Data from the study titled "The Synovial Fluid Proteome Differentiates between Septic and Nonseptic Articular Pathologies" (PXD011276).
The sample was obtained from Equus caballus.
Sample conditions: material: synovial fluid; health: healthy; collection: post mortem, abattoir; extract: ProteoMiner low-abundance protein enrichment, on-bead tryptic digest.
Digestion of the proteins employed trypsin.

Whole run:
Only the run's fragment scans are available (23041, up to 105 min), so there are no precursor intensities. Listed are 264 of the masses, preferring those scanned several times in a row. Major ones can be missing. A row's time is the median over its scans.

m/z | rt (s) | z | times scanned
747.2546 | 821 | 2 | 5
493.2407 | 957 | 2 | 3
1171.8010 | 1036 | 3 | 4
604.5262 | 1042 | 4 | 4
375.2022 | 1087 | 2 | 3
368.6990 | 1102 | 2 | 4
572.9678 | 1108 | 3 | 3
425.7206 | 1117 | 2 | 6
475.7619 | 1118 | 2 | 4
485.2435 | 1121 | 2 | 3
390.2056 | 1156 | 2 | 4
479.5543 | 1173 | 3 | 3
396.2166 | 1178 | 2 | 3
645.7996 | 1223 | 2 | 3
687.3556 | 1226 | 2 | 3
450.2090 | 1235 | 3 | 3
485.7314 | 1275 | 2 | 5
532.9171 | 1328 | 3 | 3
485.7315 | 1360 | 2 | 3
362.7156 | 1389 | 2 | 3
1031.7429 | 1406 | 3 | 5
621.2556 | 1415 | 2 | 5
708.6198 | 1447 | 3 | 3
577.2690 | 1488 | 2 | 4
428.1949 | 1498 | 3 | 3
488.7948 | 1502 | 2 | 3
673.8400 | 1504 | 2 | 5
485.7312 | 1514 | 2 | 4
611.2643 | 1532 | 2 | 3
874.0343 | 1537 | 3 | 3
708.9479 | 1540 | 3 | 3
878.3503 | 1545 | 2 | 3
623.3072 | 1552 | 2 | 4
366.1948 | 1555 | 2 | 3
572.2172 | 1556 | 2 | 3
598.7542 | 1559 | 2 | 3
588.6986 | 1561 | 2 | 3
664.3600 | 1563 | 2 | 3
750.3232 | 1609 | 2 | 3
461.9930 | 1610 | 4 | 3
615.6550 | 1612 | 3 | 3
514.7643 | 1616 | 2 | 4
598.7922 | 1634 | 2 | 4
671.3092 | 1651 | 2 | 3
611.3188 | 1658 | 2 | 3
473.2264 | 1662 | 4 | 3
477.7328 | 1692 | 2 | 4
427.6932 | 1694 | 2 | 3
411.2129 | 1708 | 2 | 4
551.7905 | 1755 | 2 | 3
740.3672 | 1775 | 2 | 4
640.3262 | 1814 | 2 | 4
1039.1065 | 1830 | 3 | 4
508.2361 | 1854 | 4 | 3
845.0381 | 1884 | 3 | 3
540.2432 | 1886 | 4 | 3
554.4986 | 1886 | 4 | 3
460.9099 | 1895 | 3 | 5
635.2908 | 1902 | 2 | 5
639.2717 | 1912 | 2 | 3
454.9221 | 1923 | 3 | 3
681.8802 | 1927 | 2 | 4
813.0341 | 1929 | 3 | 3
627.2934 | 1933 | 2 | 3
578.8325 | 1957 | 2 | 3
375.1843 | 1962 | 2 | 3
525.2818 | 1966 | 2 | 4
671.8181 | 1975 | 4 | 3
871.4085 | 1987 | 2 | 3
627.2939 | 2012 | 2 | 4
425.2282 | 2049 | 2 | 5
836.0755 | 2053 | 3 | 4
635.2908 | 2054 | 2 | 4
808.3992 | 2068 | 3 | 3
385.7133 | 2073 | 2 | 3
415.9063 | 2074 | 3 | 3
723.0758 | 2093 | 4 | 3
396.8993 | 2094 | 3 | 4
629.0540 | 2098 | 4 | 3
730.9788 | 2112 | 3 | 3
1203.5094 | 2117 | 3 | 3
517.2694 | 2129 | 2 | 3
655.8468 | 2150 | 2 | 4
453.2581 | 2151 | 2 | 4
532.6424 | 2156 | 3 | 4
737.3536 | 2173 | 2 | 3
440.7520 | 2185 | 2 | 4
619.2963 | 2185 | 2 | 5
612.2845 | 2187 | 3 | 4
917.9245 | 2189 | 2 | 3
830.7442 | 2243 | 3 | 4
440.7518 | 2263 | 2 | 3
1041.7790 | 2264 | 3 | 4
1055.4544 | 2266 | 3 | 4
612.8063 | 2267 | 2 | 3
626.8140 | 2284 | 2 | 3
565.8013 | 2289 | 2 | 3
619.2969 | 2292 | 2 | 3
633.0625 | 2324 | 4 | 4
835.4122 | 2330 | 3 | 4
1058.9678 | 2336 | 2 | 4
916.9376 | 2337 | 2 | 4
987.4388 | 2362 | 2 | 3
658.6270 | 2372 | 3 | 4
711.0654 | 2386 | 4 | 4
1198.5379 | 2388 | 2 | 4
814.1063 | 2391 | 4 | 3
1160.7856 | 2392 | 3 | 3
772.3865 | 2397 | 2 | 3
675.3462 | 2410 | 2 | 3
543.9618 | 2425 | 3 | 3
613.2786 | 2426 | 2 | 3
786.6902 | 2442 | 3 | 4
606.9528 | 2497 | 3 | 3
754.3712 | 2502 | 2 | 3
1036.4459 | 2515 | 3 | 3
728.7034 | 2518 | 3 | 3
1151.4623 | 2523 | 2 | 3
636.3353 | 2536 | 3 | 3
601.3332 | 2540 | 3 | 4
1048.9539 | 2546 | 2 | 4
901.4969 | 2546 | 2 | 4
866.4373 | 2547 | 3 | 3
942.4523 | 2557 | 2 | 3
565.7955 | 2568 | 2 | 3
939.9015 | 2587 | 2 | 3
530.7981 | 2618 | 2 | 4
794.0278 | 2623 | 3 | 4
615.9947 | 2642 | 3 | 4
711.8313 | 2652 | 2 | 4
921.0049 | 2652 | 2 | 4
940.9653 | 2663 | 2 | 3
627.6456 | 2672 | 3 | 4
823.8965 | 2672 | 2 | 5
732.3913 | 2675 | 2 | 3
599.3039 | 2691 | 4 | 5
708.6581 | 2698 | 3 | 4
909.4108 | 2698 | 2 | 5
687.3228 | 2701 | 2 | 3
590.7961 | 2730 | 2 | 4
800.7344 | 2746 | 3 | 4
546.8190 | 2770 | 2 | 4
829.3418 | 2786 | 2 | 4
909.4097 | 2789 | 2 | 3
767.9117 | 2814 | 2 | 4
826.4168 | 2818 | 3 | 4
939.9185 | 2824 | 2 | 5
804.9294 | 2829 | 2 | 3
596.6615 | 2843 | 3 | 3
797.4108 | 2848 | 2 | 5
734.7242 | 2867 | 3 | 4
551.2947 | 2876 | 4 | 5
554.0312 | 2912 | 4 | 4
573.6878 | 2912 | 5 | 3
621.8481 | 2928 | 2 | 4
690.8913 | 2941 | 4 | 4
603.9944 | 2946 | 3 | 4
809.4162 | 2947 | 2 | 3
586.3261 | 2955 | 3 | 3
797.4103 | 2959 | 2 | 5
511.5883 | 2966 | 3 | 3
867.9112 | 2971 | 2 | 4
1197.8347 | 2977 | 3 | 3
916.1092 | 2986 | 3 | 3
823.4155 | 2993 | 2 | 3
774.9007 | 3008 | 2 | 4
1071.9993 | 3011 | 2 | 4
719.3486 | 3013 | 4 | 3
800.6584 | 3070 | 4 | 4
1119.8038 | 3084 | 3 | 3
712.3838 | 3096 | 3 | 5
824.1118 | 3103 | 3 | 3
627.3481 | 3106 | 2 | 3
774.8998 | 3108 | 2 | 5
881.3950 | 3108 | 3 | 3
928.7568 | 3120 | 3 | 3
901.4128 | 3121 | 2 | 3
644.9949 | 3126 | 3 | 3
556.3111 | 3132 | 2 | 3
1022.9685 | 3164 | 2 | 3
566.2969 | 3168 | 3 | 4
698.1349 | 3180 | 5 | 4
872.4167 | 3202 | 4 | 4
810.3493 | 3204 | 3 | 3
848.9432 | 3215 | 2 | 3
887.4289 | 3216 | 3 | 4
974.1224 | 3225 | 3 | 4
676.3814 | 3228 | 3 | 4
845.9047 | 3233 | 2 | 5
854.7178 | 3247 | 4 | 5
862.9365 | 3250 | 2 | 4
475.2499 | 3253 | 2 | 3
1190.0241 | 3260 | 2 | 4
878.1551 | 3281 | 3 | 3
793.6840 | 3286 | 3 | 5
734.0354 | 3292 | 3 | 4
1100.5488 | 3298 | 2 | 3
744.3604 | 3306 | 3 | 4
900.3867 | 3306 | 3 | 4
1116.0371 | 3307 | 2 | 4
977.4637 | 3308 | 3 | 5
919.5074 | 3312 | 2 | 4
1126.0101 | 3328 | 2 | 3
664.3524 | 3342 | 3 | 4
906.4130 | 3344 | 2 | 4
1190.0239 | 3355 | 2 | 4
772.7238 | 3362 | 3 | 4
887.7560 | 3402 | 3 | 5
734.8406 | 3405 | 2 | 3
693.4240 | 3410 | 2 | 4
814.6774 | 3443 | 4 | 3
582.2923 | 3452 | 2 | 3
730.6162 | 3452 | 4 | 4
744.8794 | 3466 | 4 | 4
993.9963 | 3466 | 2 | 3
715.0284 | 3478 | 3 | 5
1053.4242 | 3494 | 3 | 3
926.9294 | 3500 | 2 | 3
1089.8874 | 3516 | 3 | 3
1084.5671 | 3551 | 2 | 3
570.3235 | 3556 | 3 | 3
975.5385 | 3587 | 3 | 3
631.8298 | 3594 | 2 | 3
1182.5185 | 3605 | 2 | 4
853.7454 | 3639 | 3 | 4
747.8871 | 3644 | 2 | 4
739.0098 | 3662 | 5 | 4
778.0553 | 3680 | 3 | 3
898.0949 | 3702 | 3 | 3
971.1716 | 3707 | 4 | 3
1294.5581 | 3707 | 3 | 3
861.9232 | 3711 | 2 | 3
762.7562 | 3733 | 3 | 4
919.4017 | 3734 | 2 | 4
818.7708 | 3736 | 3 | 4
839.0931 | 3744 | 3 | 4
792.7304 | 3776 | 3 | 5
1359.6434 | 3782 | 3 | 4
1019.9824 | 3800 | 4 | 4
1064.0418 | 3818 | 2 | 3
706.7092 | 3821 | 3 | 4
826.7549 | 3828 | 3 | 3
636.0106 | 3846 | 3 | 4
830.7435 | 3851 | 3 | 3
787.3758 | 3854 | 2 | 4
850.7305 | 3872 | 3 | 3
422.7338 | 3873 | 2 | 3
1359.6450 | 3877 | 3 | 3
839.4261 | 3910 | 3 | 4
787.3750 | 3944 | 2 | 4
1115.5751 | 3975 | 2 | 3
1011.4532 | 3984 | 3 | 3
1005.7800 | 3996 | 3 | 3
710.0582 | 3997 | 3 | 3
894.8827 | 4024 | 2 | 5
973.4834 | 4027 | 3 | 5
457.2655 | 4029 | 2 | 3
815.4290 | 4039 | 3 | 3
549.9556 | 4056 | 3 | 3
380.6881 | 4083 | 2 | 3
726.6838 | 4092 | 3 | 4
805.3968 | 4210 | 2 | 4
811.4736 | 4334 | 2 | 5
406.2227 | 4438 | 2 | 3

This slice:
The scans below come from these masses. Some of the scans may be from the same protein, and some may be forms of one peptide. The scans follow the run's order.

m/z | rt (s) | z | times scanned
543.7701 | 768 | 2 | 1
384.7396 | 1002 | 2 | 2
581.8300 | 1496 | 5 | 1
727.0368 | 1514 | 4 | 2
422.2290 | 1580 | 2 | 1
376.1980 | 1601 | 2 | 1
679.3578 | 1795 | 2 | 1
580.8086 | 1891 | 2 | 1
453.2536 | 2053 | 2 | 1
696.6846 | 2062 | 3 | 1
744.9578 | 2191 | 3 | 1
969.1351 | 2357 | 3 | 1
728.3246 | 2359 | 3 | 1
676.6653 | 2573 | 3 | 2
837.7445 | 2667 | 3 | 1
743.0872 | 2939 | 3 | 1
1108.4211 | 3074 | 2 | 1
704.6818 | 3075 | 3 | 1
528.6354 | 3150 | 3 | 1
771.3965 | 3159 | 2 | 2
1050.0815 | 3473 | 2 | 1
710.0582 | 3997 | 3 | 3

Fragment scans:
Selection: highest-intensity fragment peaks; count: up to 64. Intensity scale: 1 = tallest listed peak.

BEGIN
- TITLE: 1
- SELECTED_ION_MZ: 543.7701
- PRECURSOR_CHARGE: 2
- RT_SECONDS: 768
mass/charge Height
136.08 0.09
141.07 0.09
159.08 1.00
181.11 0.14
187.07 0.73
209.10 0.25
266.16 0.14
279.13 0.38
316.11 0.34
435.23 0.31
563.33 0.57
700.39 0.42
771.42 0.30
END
Putative peptide: DAEAHKRPY
Reliability: confident
Protein: Complement factor D (A0A3Q2LBP6)
Interpreted peaks:
279.13 → y2
435.23 → y3
563.33 → y4
700.39 → y5
771.42 → y6
187.07 → b2
316.11 → b3
159.08 → a2
181.11 → int. AH-CO
209.10 → int. AH
266.16 → int. HK
136.08 → imm(Y)

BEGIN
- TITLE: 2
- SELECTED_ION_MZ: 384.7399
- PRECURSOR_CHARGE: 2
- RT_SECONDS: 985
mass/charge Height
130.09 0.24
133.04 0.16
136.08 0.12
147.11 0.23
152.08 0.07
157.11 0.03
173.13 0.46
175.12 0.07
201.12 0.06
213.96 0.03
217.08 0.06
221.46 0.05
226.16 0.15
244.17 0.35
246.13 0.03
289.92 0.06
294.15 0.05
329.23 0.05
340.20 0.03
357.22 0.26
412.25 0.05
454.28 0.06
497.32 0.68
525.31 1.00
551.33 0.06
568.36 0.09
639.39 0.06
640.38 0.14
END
Putative peptide: RSLPAPK
Reliability: confident
Protein: SLAIN motif family member 2 (SLAIN2, A0A5F5Q2Z3)
Interpreted peaks:
147.11 → y1
244.17 → y2
412.25 → y4
357.22 → b3
454.28 → b4
525.31 → b5
130.09 → y1-NH3
226.16 → y2-H2O
340.20 → b3-NH3
329.23 → a3
497.32 → a5
173.13 → int. SL-CO
201.12 → int. SL

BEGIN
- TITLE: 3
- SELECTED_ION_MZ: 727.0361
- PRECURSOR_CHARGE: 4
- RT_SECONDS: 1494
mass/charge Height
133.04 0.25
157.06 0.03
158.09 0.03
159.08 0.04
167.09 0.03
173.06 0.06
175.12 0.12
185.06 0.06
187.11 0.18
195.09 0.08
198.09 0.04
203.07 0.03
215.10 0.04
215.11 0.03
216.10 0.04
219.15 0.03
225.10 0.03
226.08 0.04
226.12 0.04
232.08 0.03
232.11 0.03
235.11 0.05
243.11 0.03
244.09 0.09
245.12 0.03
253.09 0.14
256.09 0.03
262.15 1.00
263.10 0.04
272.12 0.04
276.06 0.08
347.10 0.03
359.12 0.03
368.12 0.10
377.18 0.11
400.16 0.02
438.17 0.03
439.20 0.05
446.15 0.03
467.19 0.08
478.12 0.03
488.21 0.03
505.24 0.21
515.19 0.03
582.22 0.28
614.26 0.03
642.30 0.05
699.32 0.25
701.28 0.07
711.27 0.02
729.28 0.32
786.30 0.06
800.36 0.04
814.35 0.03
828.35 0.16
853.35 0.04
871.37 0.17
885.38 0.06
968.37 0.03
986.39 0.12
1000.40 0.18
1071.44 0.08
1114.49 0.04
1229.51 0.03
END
Putative peptide: DVDHDFVGDAC(cam)DSDQDKDGDGHQDSR
Reliability: confident
Protein: Cartilage oligomeric matrix protein (COMP, F6U3D3)
Interpreted peaks:
175.12 → y1
262.15 → y2
377.18 → y3
505.24 → y4
642.30 → y5
699.32 → y6
814.35 → y7
871.37 → y8
986.39 → y9
1114.49 → y10
1229.51 → y11
215.10 → b2
467.19 → b4
582.22 → b5
729.28 → b6
828.35 → b7
885.38 → b8
1000.40 → b9
1071.44 → b10
158.09 → y1-NH3
245.12 → y2-NH3
488.21 → y4-NH3
853.35 → y8-H2O
711.27 → b6-H2O
187.11 → a2
439.20 → a4
800.36 → a7
167.09 → int. GH-CO
173.06 → int. GD
185.06 → int. DS-H2O
195.09 → int. GH
203.07 → int. DS
216.10 → int. DQ-CO
225.10 → int. DH-CO
232.08 → int. AC(cam)
235.11 → int. DF-CO
244.09 → int. DQ
253.09 → int. DH
263.10 → int. DF
272.12 → int. VGD
276.06 → int. C(cam)D
347.10 → int. DAC(cam)
359.12 → int. DQD
368.12 → int. DHD
400.16 → int. HDF
438.17 → int. DGHQ
446.15 → int. DSDQ
478.12 → int. C(cam)DSD
515.19 → int. DHDF
133.04 → imm(C(cam))

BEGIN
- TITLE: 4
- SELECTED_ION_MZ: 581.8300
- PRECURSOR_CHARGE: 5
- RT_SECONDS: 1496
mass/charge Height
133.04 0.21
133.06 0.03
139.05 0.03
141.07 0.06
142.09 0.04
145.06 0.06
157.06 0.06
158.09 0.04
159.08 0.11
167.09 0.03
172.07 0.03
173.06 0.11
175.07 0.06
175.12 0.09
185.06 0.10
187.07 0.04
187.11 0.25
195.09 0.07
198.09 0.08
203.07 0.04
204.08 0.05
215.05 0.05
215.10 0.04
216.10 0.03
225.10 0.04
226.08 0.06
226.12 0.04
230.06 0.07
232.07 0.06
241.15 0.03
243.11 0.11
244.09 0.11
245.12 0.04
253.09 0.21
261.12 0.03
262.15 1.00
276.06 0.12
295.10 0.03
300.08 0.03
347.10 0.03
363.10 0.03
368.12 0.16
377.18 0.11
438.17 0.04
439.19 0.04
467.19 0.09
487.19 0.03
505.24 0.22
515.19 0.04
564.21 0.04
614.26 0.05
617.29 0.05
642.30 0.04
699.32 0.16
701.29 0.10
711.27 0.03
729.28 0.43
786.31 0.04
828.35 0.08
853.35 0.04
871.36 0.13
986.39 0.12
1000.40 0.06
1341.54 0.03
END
Same neutral mass as scan 3, in a different charge state and at about the same time. Recurring here: scan 3's y1, y2, y3, y4, y5, y6, y8 and y9.
Putative peptide: DVDHDFVGDAC(cam)DSDQDKDGDGHQDSR
Reliability: confident
Protein: Cartilage oligomeric matrix protein (COMP, F6U3D3)
Interpreted peaks:
175.12 → y1
262.15 → y2
377.18 → y3
505.24 → y4
642.30 → y5
699.32 → y6
871.36 → y8
986.39 → y9
215.10 → b2
467.19 → b4
729.28 → b6
828.35 → b7
1000.40 → b9
158.09 → y1-NH3
245.12 → y2-NH3
853.35 → y8-H2O
564.21 → b5-H2O
711.27 → b6-H2O
187.11 → a2
439.19 → a4
701.29 → a6
145.06 → int. GD-CO
159.08 → int. DA-CO
167.09 → int. GH-CO
173.06 → int. GD
175.07 → int. DS-CO
185.06 → int. DS-H2O
187.07 → int. DA
195.09 → int. GH
203.07 → int. DS
204.08 → int. AC(cam)-CO
216.10 → int. DQ-CO
225.10 → int. DH-CO
232.07 → int. AC(cam)
244.09 → int. DQ
253.09 → int. DH
276.06 → int. C(cam)D
347.10 → int. DAC(cam)
363.10 → int. C(cam)DS
368.12 → int. DHD
438.17 → int. DGHQ
515.19 → int. DHDF
133.04 → imm(C(cam))

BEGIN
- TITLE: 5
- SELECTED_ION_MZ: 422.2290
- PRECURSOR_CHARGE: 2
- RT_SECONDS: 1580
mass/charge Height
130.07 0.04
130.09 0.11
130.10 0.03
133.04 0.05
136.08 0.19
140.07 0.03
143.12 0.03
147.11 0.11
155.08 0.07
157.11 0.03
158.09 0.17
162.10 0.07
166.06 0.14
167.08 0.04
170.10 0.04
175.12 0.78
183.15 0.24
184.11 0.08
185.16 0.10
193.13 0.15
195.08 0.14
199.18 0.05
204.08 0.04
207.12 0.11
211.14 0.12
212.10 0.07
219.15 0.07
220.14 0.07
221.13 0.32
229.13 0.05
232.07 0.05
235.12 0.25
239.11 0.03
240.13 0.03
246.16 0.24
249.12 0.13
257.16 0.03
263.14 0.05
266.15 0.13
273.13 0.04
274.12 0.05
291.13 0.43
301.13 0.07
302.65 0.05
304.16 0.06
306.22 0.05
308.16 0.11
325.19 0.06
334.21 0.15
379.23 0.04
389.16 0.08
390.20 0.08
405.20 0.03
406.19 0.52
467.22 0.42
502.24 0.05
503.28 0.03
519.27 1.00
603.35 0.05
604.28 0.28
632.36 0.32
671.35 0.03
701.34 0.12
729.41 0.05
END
Putative peptide: NPLLC(cam)AR
Reliability: confident
Protein: Fibulin-2 (FBLN2, F6YCN2)
Interpreted peaks:
175.12 → y1
246.16 → y2
406.19 → y3
519.27 → y4
632.36 → y5
729.41 → y6
212.10 → b2
325.19 → b3
157.11 → y1-H2O
158.09 → y1-NH3
229.13 → y2-NH3
389.16 → y3-NH3
502.24 → y4-NH3
195.08 → b2-NH3
308.16 → b3-NH3
184.11 → a2
183.15 → int. PL-CO
204.08 → int. C(cam)A-CO
211.14 → int. PL
232.07 → int. C(cam)A
274.12 → int. LC(cam)
133.04 → imm(C(cam))

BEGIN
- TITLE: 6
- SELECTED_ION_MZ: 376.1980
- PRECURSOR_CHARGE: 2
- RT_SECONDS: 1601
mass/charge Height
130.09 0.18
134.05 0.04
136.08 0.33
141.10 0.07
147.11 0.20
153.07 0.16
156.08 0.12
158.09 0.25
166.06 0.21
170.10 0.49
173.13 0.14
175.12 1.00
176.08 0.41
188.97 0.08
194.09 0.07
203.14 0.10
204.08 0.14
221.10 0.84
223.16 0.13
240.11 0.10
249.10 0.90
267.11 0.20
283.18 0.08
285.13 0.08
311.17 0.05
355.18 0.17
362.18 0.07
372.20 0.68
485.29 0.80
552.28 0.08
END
Putative peptide: no peptide assigned

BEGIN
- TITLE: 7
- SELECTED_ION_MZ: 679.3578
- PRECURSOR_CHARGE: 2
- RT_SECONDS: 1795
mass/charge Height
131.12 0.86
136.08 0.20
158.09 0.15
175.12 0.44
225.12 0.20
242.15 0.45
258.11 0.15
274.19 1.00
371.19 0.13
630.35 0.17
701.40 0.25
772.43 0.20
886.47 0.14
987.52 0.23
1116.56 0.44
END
Putative peptide: LQETNAALQDVR
Reliability: confident
Protein: Cartilage oligomeric matrix protein (COMP, F6U3D3)
Interpreted peaks:
175.12 → y1
274.19 → y2
630.35 → y5
701.40 → y6
772.43 → y7
886.47 → y8
987.52 → y9
1116.56 → y10
242.15 → b2
371.19 → b3
158.09 → y1-NH3
225.12 → b2-NH3
258.11 → int. QE

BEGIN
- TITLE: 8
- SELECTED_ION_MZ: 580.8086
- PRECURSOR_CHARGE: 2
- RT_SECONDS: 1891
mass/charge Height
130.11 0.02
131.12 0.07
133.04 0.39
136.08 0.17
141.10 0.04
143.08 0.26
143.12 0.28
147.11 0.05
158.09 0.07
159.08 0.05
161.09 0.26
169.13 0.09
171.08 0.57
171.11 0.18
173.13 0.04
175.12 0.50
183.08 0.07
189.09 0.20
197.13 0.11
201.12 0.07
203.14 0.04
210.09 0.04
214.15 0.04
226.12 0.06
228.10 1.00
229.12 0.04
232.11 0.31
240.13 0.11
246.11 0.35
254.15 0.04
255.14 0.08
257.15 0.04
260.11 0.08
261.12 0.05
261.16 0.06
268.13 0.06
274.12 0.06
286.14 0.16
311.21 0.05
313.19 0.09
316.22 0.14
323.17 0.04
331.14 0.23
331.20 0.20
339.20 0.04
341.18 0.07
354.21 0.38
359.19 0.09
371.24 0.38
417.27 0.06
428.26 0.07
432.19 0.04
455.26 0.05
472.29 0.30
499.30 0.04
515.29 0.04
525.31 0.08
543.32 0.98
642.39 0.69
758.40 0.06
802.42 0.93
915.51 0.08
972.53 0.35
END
Putative peptide: STGLC(cam)VATPVR
Reliability: confident
Protein: C4a anaphylatoxin (LOC100059239, A0A9L0R7H5)
Interpreted peaks:
175.12 → y1
371.24 → y3
472.29 → y4
543.32 → y5
642.39 → y6
802.42 → y7
915.51 → y8
972.53 → y9
189.09 → b2
246.11 → b3
359.19 → b4
158.09 → y1-NH3
354.21 → y3-NH3
455.26 → y4-NH3
525.31 → y5-H2O
313.19 → y6-NH3++
171.08 → b2-H2O
228.10 → b3-H2O
341.18 → b4-H2O
161.09 → a2
331.20 → a4
143.12 → int. GL-CO
159.08 → int. TG
169.13 → int. PV-CO
171.11 → int. GL
197.13 → int. PV
232.11 → int. C(cam)V-CO
260.11 → int. C(cam)V
274.12 → int. LC(cam)
331.14 → int. GLC(cam)
432.19 → int. TGLC(cam)
133.04 → imm(C(cam))

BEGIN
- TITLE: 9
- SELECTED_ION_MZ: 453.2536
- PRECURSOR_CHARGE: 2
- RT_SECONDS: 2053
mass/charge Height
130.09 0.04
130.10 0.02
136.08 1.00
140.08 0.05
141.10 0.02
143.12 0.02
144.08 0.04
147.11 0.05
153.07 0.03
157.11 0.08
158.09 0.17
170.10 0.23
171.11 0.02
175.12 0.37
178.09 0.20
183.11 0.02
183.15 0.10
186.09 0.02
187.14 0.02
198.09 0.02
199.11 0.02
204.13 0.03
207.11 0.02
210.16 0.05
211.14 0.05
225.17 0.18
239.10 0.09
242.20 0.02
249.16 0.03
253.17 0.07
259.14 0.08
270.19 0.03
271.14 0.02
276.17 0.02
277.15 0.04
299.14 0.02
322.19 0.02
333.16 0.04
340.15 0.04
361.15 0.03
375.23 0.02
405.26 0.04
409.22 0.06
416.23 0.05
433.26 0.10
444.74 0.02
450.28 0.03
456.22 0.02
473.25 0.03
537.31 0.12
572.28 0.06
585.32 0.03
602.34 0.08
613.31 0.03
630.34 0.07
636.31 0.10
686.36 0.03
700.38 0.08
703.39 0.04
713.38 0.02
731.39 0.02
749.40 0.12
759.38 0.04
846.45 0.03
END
Putative peptide: RLSC(cam)LTR
Reliability: fairly confident
Protein: Immunoglobulin-like beta-sandwich domain-containing protein (LOC100055052, A0A5F5PPT1)
Interpreted peaks:
175.12 → y1
276.17 → y2
636.31 → y5
749.40 → y6
270.19 → b2
630.34 → b5
731.39 → b6
157.11 → y1-H2O
158.09 → y1-NH3
259.14 → y2-NH3
253.17 → b2-NH3
613.31 → b5-NH3
713.38 → b6-H2O
242.20 → a2
602.34 → a5
703.39 → a6
444.74 → p-NH3++
361.15 → int. LSC(cam)

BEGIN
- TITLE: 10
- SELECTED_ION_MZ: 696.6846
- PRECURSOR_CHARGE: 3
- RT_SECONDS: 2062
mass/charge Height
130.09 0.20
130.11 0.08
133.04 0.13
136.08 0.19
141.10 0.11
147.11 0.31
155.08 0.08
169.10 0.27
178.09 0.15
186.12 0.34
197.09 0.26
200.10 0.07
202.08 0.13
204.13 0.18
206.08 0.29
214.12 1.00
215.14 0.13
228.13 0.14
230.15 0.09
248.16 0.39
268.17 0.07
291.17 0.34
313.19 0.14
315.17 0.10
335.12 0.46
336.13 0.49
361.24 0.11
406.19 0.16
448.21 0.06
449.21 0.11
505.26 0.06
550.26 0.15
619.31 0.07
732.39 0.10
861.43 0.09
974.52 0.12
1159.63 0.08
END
Putative peptide: VNVQAGAC(cam)EGKLELNVDSGK
Reliability: confident
Protein: C4a anaphylatoxin (LOC100059239, A0A9L0R7H5)
Interpreted peaks:
147.11 → y1
204.13 → y2
291.17 → y3
406.19 → y4
505.26 → y5
619.31 → y6
732.39 → y7
861.43 → y8
974.52 → y9
1159.63 → y11
214.12 → b2
313.19 → b3
130.09 → y1-NH3
197.09 → b2-NH3
186.12 → a2
200.10 → int. QA
228.13 → int. VQ
315.17 → int. EGK
133.04 → imm(C(cam))

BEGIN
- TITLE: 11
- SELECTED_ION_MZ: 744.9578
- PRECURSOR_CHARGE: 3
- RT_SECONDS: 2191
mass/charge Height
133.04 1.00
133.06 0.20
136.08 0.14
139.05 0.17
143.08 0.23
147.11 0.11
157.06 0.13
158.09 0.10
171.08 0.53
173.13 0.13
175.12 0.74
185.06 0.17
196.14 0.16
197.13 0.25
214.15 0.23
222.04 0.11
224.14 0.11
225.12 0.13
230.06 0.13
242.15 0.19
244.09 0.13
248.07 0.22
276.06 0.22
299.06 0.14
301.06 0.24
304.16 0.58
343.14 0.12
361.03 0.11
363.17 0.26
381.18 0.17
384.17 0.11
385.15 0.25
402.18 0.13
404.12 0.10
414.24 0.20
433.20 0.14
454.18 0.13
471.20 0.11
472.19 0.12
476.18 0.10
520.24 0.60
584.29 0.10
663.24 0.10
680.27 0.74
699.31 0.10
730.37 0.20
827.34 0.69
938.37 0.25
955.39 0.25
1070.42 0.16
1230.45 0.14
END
Putative peptide: QLC(cam)SLDNGDC(cam)DQFC(cam)SEER
Reliability: confident
Protein: Coagulation factor X (F10, F6TDH5)
Interpreted peaks:
175.12 → y1
304.16 → y2
433.20 → y3
520.24 → y4
680.27 → y5
827.34 → y6
955.39 → y7
1070.42 → y8
1230.45 → y9
242.15 → b2
402.18 → b3
158.09 → y1-NH3
663.24 → y5-NH3
938.37 → y7-NH3
224.14 → b2-H2O
225.12 → b2-NH3
384.17 → b3-H2O
385.15 → b3-NH3
471.20 → b4-H2O
472.19 → b4-NH3
584.29 → b5-H2O
699.31 → b6-H2O
214.15 → a2
230.06 → int. C(cam)S-H2O
244.09 → int. DQ
248.07 → int. C(cam)S
276.06 → int. DC(cam)
404.12 → int. C(cam)DQ
476.18 → int. C(cam)SLD
133.04 → imm(C(cam))

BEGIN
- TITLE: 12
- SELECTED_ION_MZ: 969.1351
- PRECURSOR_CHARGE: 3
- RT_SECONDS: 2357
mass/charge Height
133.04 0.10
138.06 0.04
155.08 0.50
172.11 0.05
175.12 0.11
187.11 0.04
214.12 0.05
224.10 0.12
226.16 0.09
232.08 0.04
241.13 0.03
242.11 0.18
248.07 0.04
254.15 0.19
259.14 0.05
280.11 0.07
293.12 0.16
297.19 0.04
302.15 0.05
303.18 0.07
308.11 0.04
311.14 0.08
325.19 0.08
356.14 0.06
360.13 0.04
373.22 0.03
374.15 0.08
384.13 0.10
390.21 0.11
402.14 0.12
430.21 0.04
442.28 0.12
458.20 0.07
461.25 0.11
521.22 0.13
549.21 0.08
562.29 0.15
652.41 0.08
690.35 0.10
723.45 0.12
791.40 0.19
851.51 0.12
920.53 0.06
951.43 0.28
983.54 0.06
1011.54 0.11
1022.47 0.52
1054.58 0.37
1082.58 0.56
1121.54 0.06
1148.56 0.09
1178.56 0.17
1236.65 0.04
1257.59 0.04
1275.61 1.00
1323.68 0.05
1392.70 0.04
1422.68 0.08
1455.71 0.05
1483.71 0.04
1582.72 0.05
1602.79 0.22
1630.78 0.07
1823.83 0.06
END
Putative peptide: VSVRPLAQC(cam)APGSC(cam)FPGVAC(cam)TQTASGAR
Reliability: confident
Protein: Cartilage oligomeric matrix protein (COMP, F6U3D3)
Interpreted peaks:
175.12 → y1
303.18 → y3
390.21 → y4
461.25 → y5
562.29 → y6
690.35 → y7
791.40 → y8
951.43 → y9
1022.47 → y10
1121.54 → y11
1178.56 → y12
1275.61 → y13
1422.68 → y14
1582.72 → y15
1823.83 → y18
187.11 → b2
442.28 → b4
652.41 → b6
723.45 → b7
851.51 → b8
1011.54 → b9
1082.58 → b10
1236.65 → b12
1323.68 → b13
1483.71 → b14
1630.78 → b15
1257.59 → y13-H2O
1054.58 → a10
1455.71 → a14
1602.79 → a15
155.08 → int. PG
224.10 → int. PGS-H2O
232.08 → int. C(cam)A
242.11 → int. PGS
248.07 → int. SC(cam)
254.15 → int. PGV
280.11 → int. C(cam)F-CO
302.15 → int. FPG
308.11 → int. C(cam)F
325.19 → int. PGVA
360.13 → int. AQC(cam)
402.14 → int. PGSC(cam)
549.21 → int. PGSC(cam)F
133.04 → imm(C(cam))

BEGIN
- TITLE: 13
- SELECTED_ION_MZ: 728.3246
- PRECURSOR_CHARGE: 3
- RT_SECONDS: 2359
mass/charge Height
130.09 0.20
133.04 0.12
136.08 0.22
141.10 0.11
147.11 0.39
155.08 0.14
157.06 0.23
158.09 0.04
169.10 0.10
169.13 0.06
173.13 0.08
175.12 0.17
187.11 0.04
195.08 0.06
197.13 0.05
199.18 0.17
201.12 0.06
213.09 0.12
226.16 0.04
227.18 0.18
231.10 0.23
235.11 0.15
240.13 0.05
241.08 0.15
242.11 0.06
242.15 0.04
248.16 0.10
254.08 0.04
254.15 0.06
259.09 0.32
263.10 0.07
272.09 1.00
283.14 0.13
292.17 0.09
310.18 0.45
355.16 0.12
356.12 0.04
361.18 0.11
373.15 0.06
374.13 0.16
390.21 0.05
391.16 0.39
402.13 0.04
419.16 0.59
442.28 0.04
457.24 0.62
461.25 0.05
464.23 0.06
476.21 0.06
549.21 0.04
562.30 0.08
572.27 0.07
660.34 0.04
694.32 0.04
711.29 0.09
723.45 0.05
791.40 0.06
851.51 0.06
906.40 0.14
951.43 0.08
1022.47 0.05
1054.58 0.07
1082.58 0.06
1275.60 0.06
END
Compared with scan 12, this peptide measures about 722.43 Da lighter. Shared peaks include scan 12's y1, y4, y5, y6, y8, y9, y10 and y13.
Putative peptide: QC(cam)APGSC(cam)FPGVAC(cam)TQTASGAR
Reliability: leaning
Protein: Cartilage oligomeric matrix protein (COMP, F6U3D3), if the peptide is right
Interpreted peaks:
175.12 → y1
390.21 → y4
461.25 → y5
562.30 → y6
791.40 → y8
951.43 → y9
1022.47 → y10
1275.60 → y13
158.09 → y1-NH3
133.04 → imm(C(cam))

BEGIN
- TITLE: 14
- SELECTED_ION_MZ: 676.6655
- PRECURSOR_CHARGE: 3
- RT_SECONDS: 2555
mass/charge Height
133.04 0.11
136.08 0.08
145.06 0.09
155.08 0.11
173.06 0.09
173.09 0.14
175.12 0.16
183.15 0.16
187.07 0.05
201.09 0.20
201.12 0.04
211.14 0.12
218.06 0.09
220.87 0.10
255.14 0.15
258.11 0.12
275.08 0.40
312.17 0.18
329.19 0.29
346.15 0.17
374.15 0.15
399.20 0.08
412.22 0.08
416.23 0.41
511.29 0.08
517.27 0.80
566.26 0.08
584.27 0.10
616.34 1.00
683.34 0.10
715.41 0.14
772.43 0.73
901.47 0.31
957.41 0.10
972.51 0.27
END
Putative peptide: GDSGGPLVC(cam)GGVAEGVVTSGPR
Reliability: confident
Protein: Complement factor D (A0A3Q2LBP6)
Interpreted peaks:
175.12 → y1
329.19 → y3
416.23 → y4
517.27 → y5
616.34 → y6
715.41 → y7
772.43 → y8
901.47 → y9
972.51 → y10
173.06 → b2
584.27 → b7
683.34 → b8
957.41 → b11
255.14 → y2-NH3
312.17 → y3-NH3
399.20 → y4-NH3
566.26 → b7-H2O
145.06 → a2
155.08 → int. GP
173.09 → int. AE-CO
183.15 → int. PL-CO
187.07 → int. EG
201.09 → int. AE
201.12 → int. VT
211.14 → int. PL
218.06 → int. C(cam)G
258.11 → int. AEG
275.08 → int. C(cam)GG
374.15 → int. VC(cam)GG
133.04 → imm(C(cam))

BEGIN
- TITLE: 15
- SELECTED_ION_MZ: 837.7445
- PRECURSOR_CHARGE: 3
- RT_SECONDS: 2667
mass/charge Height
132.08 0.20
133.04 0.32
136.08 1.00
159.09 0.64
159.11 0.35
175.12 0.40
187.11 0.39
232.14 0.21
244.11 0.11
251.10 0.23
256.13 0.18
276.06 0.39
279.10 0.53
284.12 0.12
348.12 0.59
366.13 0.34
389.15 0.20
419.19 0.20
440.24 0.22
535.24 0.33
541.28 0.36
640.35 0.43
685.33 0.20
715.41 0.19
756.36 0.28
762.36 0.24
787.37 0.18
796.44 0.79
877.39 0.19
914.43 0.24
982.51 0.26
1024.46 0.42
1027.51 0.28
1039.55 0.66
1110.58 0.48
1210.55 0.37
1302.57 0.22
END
Putative peptide: QDRDVAAGTLC(cam)DVAGWGVVTHAGR
Reliability: confident
Protein: Complement factor D (A0A3Q2LBP6)
Interpreted peaks:
175.12 → y1
232.14 → y2
440.24 → y4
541.28 → y5
640.35 → y6
796.44 → y8
982.51 → y9
1039.55 → y10
1110.58 → y11
685.33 → b6
756.36 → b7
914.43 → b9
1027.51 → b10
1302.57 → b12
244.11 → int. GW
276.06 → int. C(cam)D
389.15 → int. LC(cam)D
133.04 → imm(C(cam))
159.09 → imm(W)

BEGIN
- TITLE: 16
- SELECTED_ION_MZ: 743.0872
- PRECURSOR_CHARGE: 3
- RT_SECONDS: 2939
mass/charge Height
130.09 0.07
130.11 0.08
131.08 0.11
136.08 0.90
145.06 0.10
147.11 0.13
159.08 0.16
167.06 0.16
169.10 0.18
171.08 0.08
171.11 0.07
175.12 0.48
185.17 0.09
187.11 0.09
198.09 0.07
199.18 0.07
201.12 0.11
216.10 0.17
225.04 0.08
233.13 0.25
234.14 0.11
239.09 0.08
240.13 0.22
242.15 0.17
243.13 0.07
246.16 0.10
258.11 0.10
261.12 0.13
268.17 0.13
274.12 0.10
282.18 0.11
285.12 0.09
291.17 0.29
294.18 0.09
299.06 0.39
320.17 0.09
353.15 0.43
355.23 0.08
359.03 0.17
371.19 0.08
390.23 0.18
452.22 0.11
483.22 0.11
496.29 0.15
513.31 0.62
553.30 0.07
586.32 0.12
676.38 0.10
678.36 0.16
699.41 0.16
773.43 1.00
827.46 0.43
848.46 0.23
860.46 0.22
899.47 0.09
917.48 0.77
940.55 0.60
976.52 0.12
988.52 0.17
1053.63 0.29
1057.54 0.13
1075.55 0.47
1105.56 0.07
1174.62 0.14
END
Putative peptide: KTVQELQLLVSAGSPYPAVAR
Reliability: confident
Protein: C4a anaphylatoxin (LOC100059239, A0A9L0R7H5)
Interpreted peaks:
175.12 → y1
246.16 → y2
513.31 → y5
676.38 → y6
773.43 → y7
860.46 → y8
917.48 → y9
988.52 → y10
1075.55 → y11
1174.62 → y12
586.32 → b5
699.41 → b6
827.46 → b7
940.55 → b8
1053.63 → b9
496.29 → y5-NH3
899.47 → y9-H2O
1057.54 → y11-H2O
131.08 → int. SA-CO
145.06 → int. GS
159.08 → int. SA
169.10 → int. PA
171.11 → int. AV
187.11 → int. VS
198.09 → int. SAG-H2O
201.12 → int. TV
216.10 → int. SAG
233.13 → int. PY-CO
242.15 → int. LQ
243.13 → int. EL
258.11 → int. QE
261.12 → int. PY
268.17 → int. PAV
355.23 → int. LQL
371.19 → int. QEL
136.08 → imm(Y)

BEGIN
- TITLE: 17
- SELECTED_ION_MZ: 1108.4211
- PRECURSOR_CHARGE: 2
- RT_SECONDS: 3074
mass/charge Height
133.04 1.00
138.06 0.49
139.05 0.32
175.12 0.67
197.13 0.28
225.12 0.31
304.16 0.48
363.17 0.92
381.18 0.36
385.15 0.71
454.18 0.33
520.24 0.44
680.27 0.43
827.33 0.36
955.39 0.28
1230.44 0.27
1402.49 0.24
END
Against scan 11, this peptide measures about 17.02 Da lighter. Recurring here: scan 11's y1, y2, y4, y5, y6, y7 and y9. Moved by the same mass: that scan's b2 to 225.12, b3 to 385.15.
Putative peptide: (pyro)-QLC(cam)SLDNGDC(cam)DQFC(cam)SEER
Reliability: confident
Protein: Coagulation factor X (F10, F6TDH5)
Interpreted peaks:
175.12 → y1
304.16 → y2
520.24 → y4
680.27 → y5
827.33 → y6
955.39 → y7
1230.44 → y9
1402.49 → y11
225.12 → b2
385.15 → b3
454.18 → b4-H2O
197.13 → a2
133.04 → imm(C(cam))

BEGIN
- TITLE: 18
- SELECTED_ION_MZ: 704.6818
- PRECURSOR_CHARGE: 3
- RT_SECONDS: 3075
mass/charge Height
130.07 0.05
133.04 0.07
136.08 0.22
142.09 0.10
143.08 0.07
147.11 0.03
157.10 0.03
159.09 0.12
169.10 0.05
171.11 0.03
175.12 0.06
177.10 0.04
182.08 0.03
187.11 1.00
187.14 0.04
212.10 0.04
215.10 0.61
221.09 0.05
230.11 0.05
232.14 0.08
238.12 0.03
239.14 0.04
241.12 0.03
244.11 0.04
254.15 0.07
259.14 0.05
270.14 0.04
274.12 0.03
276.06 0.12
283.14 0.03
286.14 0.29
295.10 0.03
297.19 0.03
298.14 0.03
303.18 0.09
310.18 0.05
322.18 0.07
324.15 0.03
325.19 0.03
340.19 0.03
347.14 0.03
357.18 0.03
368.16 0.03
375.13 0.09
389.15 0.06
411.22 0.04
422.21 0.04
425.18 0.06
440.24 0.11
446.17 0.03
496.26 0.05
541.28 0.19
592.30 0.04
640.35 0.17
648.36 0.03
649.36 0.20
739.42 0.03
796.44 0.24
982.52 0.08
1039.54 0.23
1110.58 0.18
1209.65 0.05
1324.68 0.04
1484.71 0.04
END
Against scan 15, the neutral mass is about 399.19 Da lighter. The peaks in common include scan 15's y2, y4, y5, y6, y8, y9, y10 and y11. Shifted by that mass: that scan's b6 to 286.14 (b3 here), b7 to 357.18 (b4 here).
Putative peptide: DVAAGTLC(cam)DVAGWGVVTHAGR
Reliability: confident
Protein: Complement factor D (A0A3Q2LBP6)
Interpreted peaks:
175.12 → y1
232.14 → y2
303.18 → y3
440.24 → y4
541.28 → y5
640.35 → y6
739.42 → y7
796.44 → y8
982.52 → y9
1039.54 → y10
1110.58 → y11
1209.65 → y12
1324.68 → y13
1484.71 → y14
215.10 → b2
286.14 → b3
357.18 → b4
187.11 → a2
143.08 → int. AA
157.10 → int. GV
171.11 → int. VA
212.10 → int. AGT-H2O
230.11 → int. AGT
244.11 → int. GW
274.12 → int. LC(cam)
276.06 → int. C(cam)D
375.13 → int. C(cam)DV
389.15 → int. LC(cam)D
446.17 → int. C(cam)DVA
133.04 → imm(C(cam))
159.09 → imm(W)

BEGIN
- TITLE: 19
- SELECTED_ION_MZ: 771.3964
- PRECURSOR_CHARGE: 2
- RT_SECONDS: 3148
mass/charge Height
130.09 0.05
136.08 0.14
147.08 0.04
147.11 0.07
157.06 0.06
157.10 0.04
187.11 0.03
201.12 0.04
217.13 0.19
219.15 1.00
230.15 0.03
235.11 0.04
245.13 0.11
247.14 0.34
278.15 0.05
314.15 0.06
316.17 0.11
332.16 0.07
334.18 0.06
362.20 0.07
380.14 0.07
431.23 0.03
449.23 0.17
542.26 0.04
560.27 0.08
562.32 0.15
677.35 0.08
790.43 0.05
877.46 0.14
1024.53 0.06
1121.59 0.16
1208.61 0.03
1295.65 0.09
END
Putative peptide: FVSSPFSLDLSNTK
Reliability: confident
Protein: C4a anaphylatoxin (LOC100059239, A0A9L0R7H5)
Interpreted peaks:
147.11 → y1
362.20 → y3
449.23 → y4
562.32 → y5
677.35 → y6
790.43 → y7
877.46 → y8
1024.53 → y9
1121.59 → y10
1208.61 → y11
1295.65 → y12
247.14 → b2
334.18 → b3
130.09 → y1-NH3
230.15 → y2-H2O
431.23 → y4-H2O
316.17 → b3-H2O
219.15 → a2
187.11 → int. VS
201.12 → int. SL
217.13 → int. PF-CO
235.11 → int. FS
245.13 → int. PF
314.15 → int. SPF-H2O
332.16 → int. SPF
560.27 → int. PFSLD

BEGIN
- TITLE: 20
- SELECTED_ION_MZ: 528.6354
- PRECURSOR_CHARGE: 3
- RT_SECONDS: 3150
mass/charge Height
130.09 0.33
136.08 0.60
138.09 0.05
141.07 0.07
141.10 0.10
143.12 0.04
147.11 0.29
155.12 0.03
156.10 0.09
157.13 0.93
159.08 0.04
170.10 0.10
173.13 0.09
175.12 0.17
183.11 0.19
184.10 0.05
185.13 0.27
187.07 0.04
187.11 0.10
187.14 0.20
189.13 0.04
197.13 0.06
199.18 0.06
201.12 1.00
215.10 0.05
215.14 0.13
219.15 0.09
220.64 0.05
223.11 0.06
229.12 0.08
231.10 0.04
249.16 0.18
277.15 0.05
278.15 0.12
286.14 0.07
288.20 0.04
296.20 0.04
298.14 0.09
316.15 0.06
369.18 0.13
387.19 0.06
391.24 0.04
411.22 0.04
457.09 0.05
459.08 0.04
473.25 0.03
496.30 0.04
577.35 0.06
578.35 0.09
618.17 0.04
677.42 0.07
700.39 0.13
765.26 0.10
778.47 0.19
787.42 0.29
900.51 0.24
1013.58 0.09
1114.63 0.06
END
Putative peptide: AIADVTLLSGFHALR
Reliability: confident
Protein: C4a anaphylatoxin (LOC100059239, A0A9L0R7H5)
Interpreted peaks:
175.12 → y1
288.20 → y2
496.30 → y4
700.39 → y6
787.42 → y7
900.51 → y8
1013.58 → y9
1114.63 → y10
185.13 → b2
157.13 → a2
286.14 → int. ADV
298.14 → int. DVT-H2O
316.15 → int. DVT
387.19 → int. ADVT

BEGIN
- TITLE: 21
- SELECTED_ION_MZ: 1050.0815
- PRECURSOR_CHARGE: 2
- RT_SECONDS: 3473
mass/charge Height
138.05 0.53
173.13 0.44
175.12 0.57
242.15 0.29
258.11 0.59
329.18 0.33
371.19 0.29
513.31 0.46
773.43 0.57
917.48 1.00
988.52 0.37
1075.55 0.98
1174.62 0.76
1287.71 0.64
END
Relative to scan 16, this peptide measures about 128.09 Da lighter. Recurring here: that scan's y1, y5, y7, y9, y10, y11 and y12.
Putative peptide: TVQELQLLVSAGSPYPAVAR
Reliability: fairly confident
Protein: C4a anaphylatoxin (LOC100059239, A0A9L0R7H5)
Interpreted peaks:
175.12 → y1
513.31 → y5
773.43 → y7
917.48 → y9
988.52 → y10
1075.55 → y11
1174.62 → y12
1287.71 → y13
329.18 → b3
173.13 → a2
242.15 → int. LQ
258.11 → int. QE
371.19 → int. QEL

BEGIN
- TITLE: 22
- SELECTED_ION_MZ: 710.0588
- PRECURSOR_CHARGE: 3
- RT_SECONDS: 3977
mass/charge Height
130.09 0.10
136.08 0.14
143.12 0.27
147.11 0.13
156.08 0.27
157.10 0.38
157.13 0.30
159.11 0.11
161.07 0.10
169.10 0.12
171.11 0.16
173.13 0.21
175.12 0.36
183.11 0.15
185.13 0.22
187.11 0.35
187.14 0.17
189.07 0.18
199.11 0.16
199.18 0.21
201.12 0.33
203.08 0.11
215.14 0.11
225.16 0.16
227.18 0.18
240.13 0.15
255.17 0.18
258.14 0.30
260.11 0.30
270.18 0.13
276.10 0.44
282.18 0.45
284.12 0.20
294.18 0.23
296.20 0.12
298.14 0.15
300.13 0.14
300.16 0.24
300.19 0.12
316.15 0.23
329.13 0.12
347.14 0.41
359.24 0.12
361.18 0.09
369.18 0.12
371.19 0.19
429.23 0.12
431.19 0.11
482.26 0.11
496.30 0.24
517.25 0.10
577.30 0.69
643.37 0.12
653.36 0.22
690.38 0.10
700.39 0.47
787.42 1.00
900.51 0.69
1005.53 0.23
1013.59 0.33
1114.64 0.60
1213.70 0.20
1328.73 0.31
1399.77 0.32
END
Relative to scan 20, the neutral mass is about 544.27 Da heavier. Shared peaks include that scan's y1, y4, y6, y7, y8, y9 and y10.
Putative peptide: VGLSGMAIADVTLLSGFHALR
Reliability: confident
Protein: C4a anaphylatoxin (LOC100059239, A0A9L0R7H5)
Interpreted peaks:
175.12 → y1
359.24 → y3
496.30 → y4
643.37 → y5
700.39 → y6
787.42 → y7
900.51 → y8
1013.59 → y9
1114.64 → y10
1213.70 → y11
1328.73 → y12
1399.77 → y13
157.10 → b2
270.18 → b3
240.13 → int. GLS-H2O
258.14 → int. GLS
260.11 → int. GMA
276.10 → int. SGM
298.14 → int. DVT-H2O
300.16 → int. IAD
316.15 → int. DVT
347.14 → int. SGMA
371.19 → int. AIAD
429.23 → int. DVTL

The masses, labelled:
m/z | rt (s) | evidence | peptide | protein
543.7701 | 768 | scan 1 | DAEAHKRPY | Complement factor D (A0A3Q2LBP6)
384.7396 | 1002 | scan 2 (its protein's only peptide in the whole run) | RSLPAPK | SLAIN2 (rests on one peptide)
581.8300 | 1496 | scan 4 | DVDHDFVGDAC(cam)DSDQDKDGDGHQDSR | COMP
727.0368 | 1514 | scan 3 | DVDHDFVGDAC(cam)DSDQDKDGDGHQDSR | COMP
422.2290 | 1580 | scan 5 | NPLLC(cam)AR | FBLN2
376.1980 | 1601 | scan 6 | not assigned | -
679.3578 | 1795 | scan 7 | LQETNAALQDVR | COMP
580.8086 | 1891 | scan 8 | STGLC(cam)VATPVR | C4a anaphylatoxin (A0A9L0R7H5)
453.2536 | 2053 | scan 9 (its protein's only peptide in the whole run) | RLSC(cam)LTR | Immunoglobulin-like beta-sandwich domain-containing protein (A0A5F5PPT1) (rests on one peptide)
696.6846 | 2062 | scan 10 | VNVQAGAC(cam)EGKLELNVDSGK | C4a anaphylatoxin (A0A9L0R7H5)
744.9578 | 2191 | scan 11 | QLC(cam)SLDNGDC(cam)DQFC(cam)SEER | F10
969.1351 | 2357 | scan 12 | VSVRPLAQC(cam)APGSC(cam)FPGVAC(cam)TQTASGAR | COMP
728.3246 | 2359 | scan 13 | QC(cam)APGSC(cam)FPGVAC(cam)TQTASGAR (uncertain) | COMP, if the peptide is right
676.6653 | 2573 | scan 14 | GDSGGPLVC(cam)GGVAEGVVTSGPR | Complement factor D (A0A3Q2LBP6)
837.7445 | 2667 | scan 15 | QDRDVAAGTLC(cam)DVAGWGVVTHAGR | Complement factor D (A0A3Q2LBP6)
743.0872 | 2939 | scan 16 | KTVQELQLLVSAGSPYPAVAR | C4a anaphylatoxin (A0A9L0R7H5)
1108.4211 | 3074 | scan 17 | (pyro)-QLC(cam)SLDNGDC(cam)DQFC(cam)SEER | F10
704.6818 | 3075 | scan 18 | DVAAGTLC(cam)DVAGWGVVTHAGR | Complement factor D (A0A3Q2LBP6)
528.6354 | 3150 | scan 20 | AIADVTLLSGFHALR | C4a anaphylatoxin (A0A9L0R7H5)
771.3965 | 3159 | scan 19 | FVSSPFSLDLSNTK | C4a anaphylatoxin (A0A9L0R7H5)
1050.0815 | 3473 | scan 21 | TVQELQLLVSAGSPYPAVAR | C4a anaphylatoxin (A0A9L0R7H5)
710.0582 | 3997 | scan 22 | VGLSGMAIADVTLLSGFHALR | C4a anaphylatoxin (A0A9L0R7H5)

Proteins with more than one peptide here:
- Scans 1, 14, 15 and 18: 4 peptides of Complement factor D (A0A3Q2LBP6). These scans cover residues 191-199, 298-321 and 367-388 of its 419 residues.
- Scans 3, 4, 7 and 12: 3 peptides of Cartilage oligomeric matrix protein (COMP, F6U3D3). These scans cover residues 43-54, 87-114 and 424-449 of its 761 residues. Scan 13 may belong here too.
- Scans 8, 10, 16, 19, 20, 21 and 22: 7 peptides of C4a anaphylatoxin (LOC100059239, A0A9L0R7H5). These scans cover residues 362-375, 438-458, 560-579, 816-826 and 1478-1498 of its 1744 residues.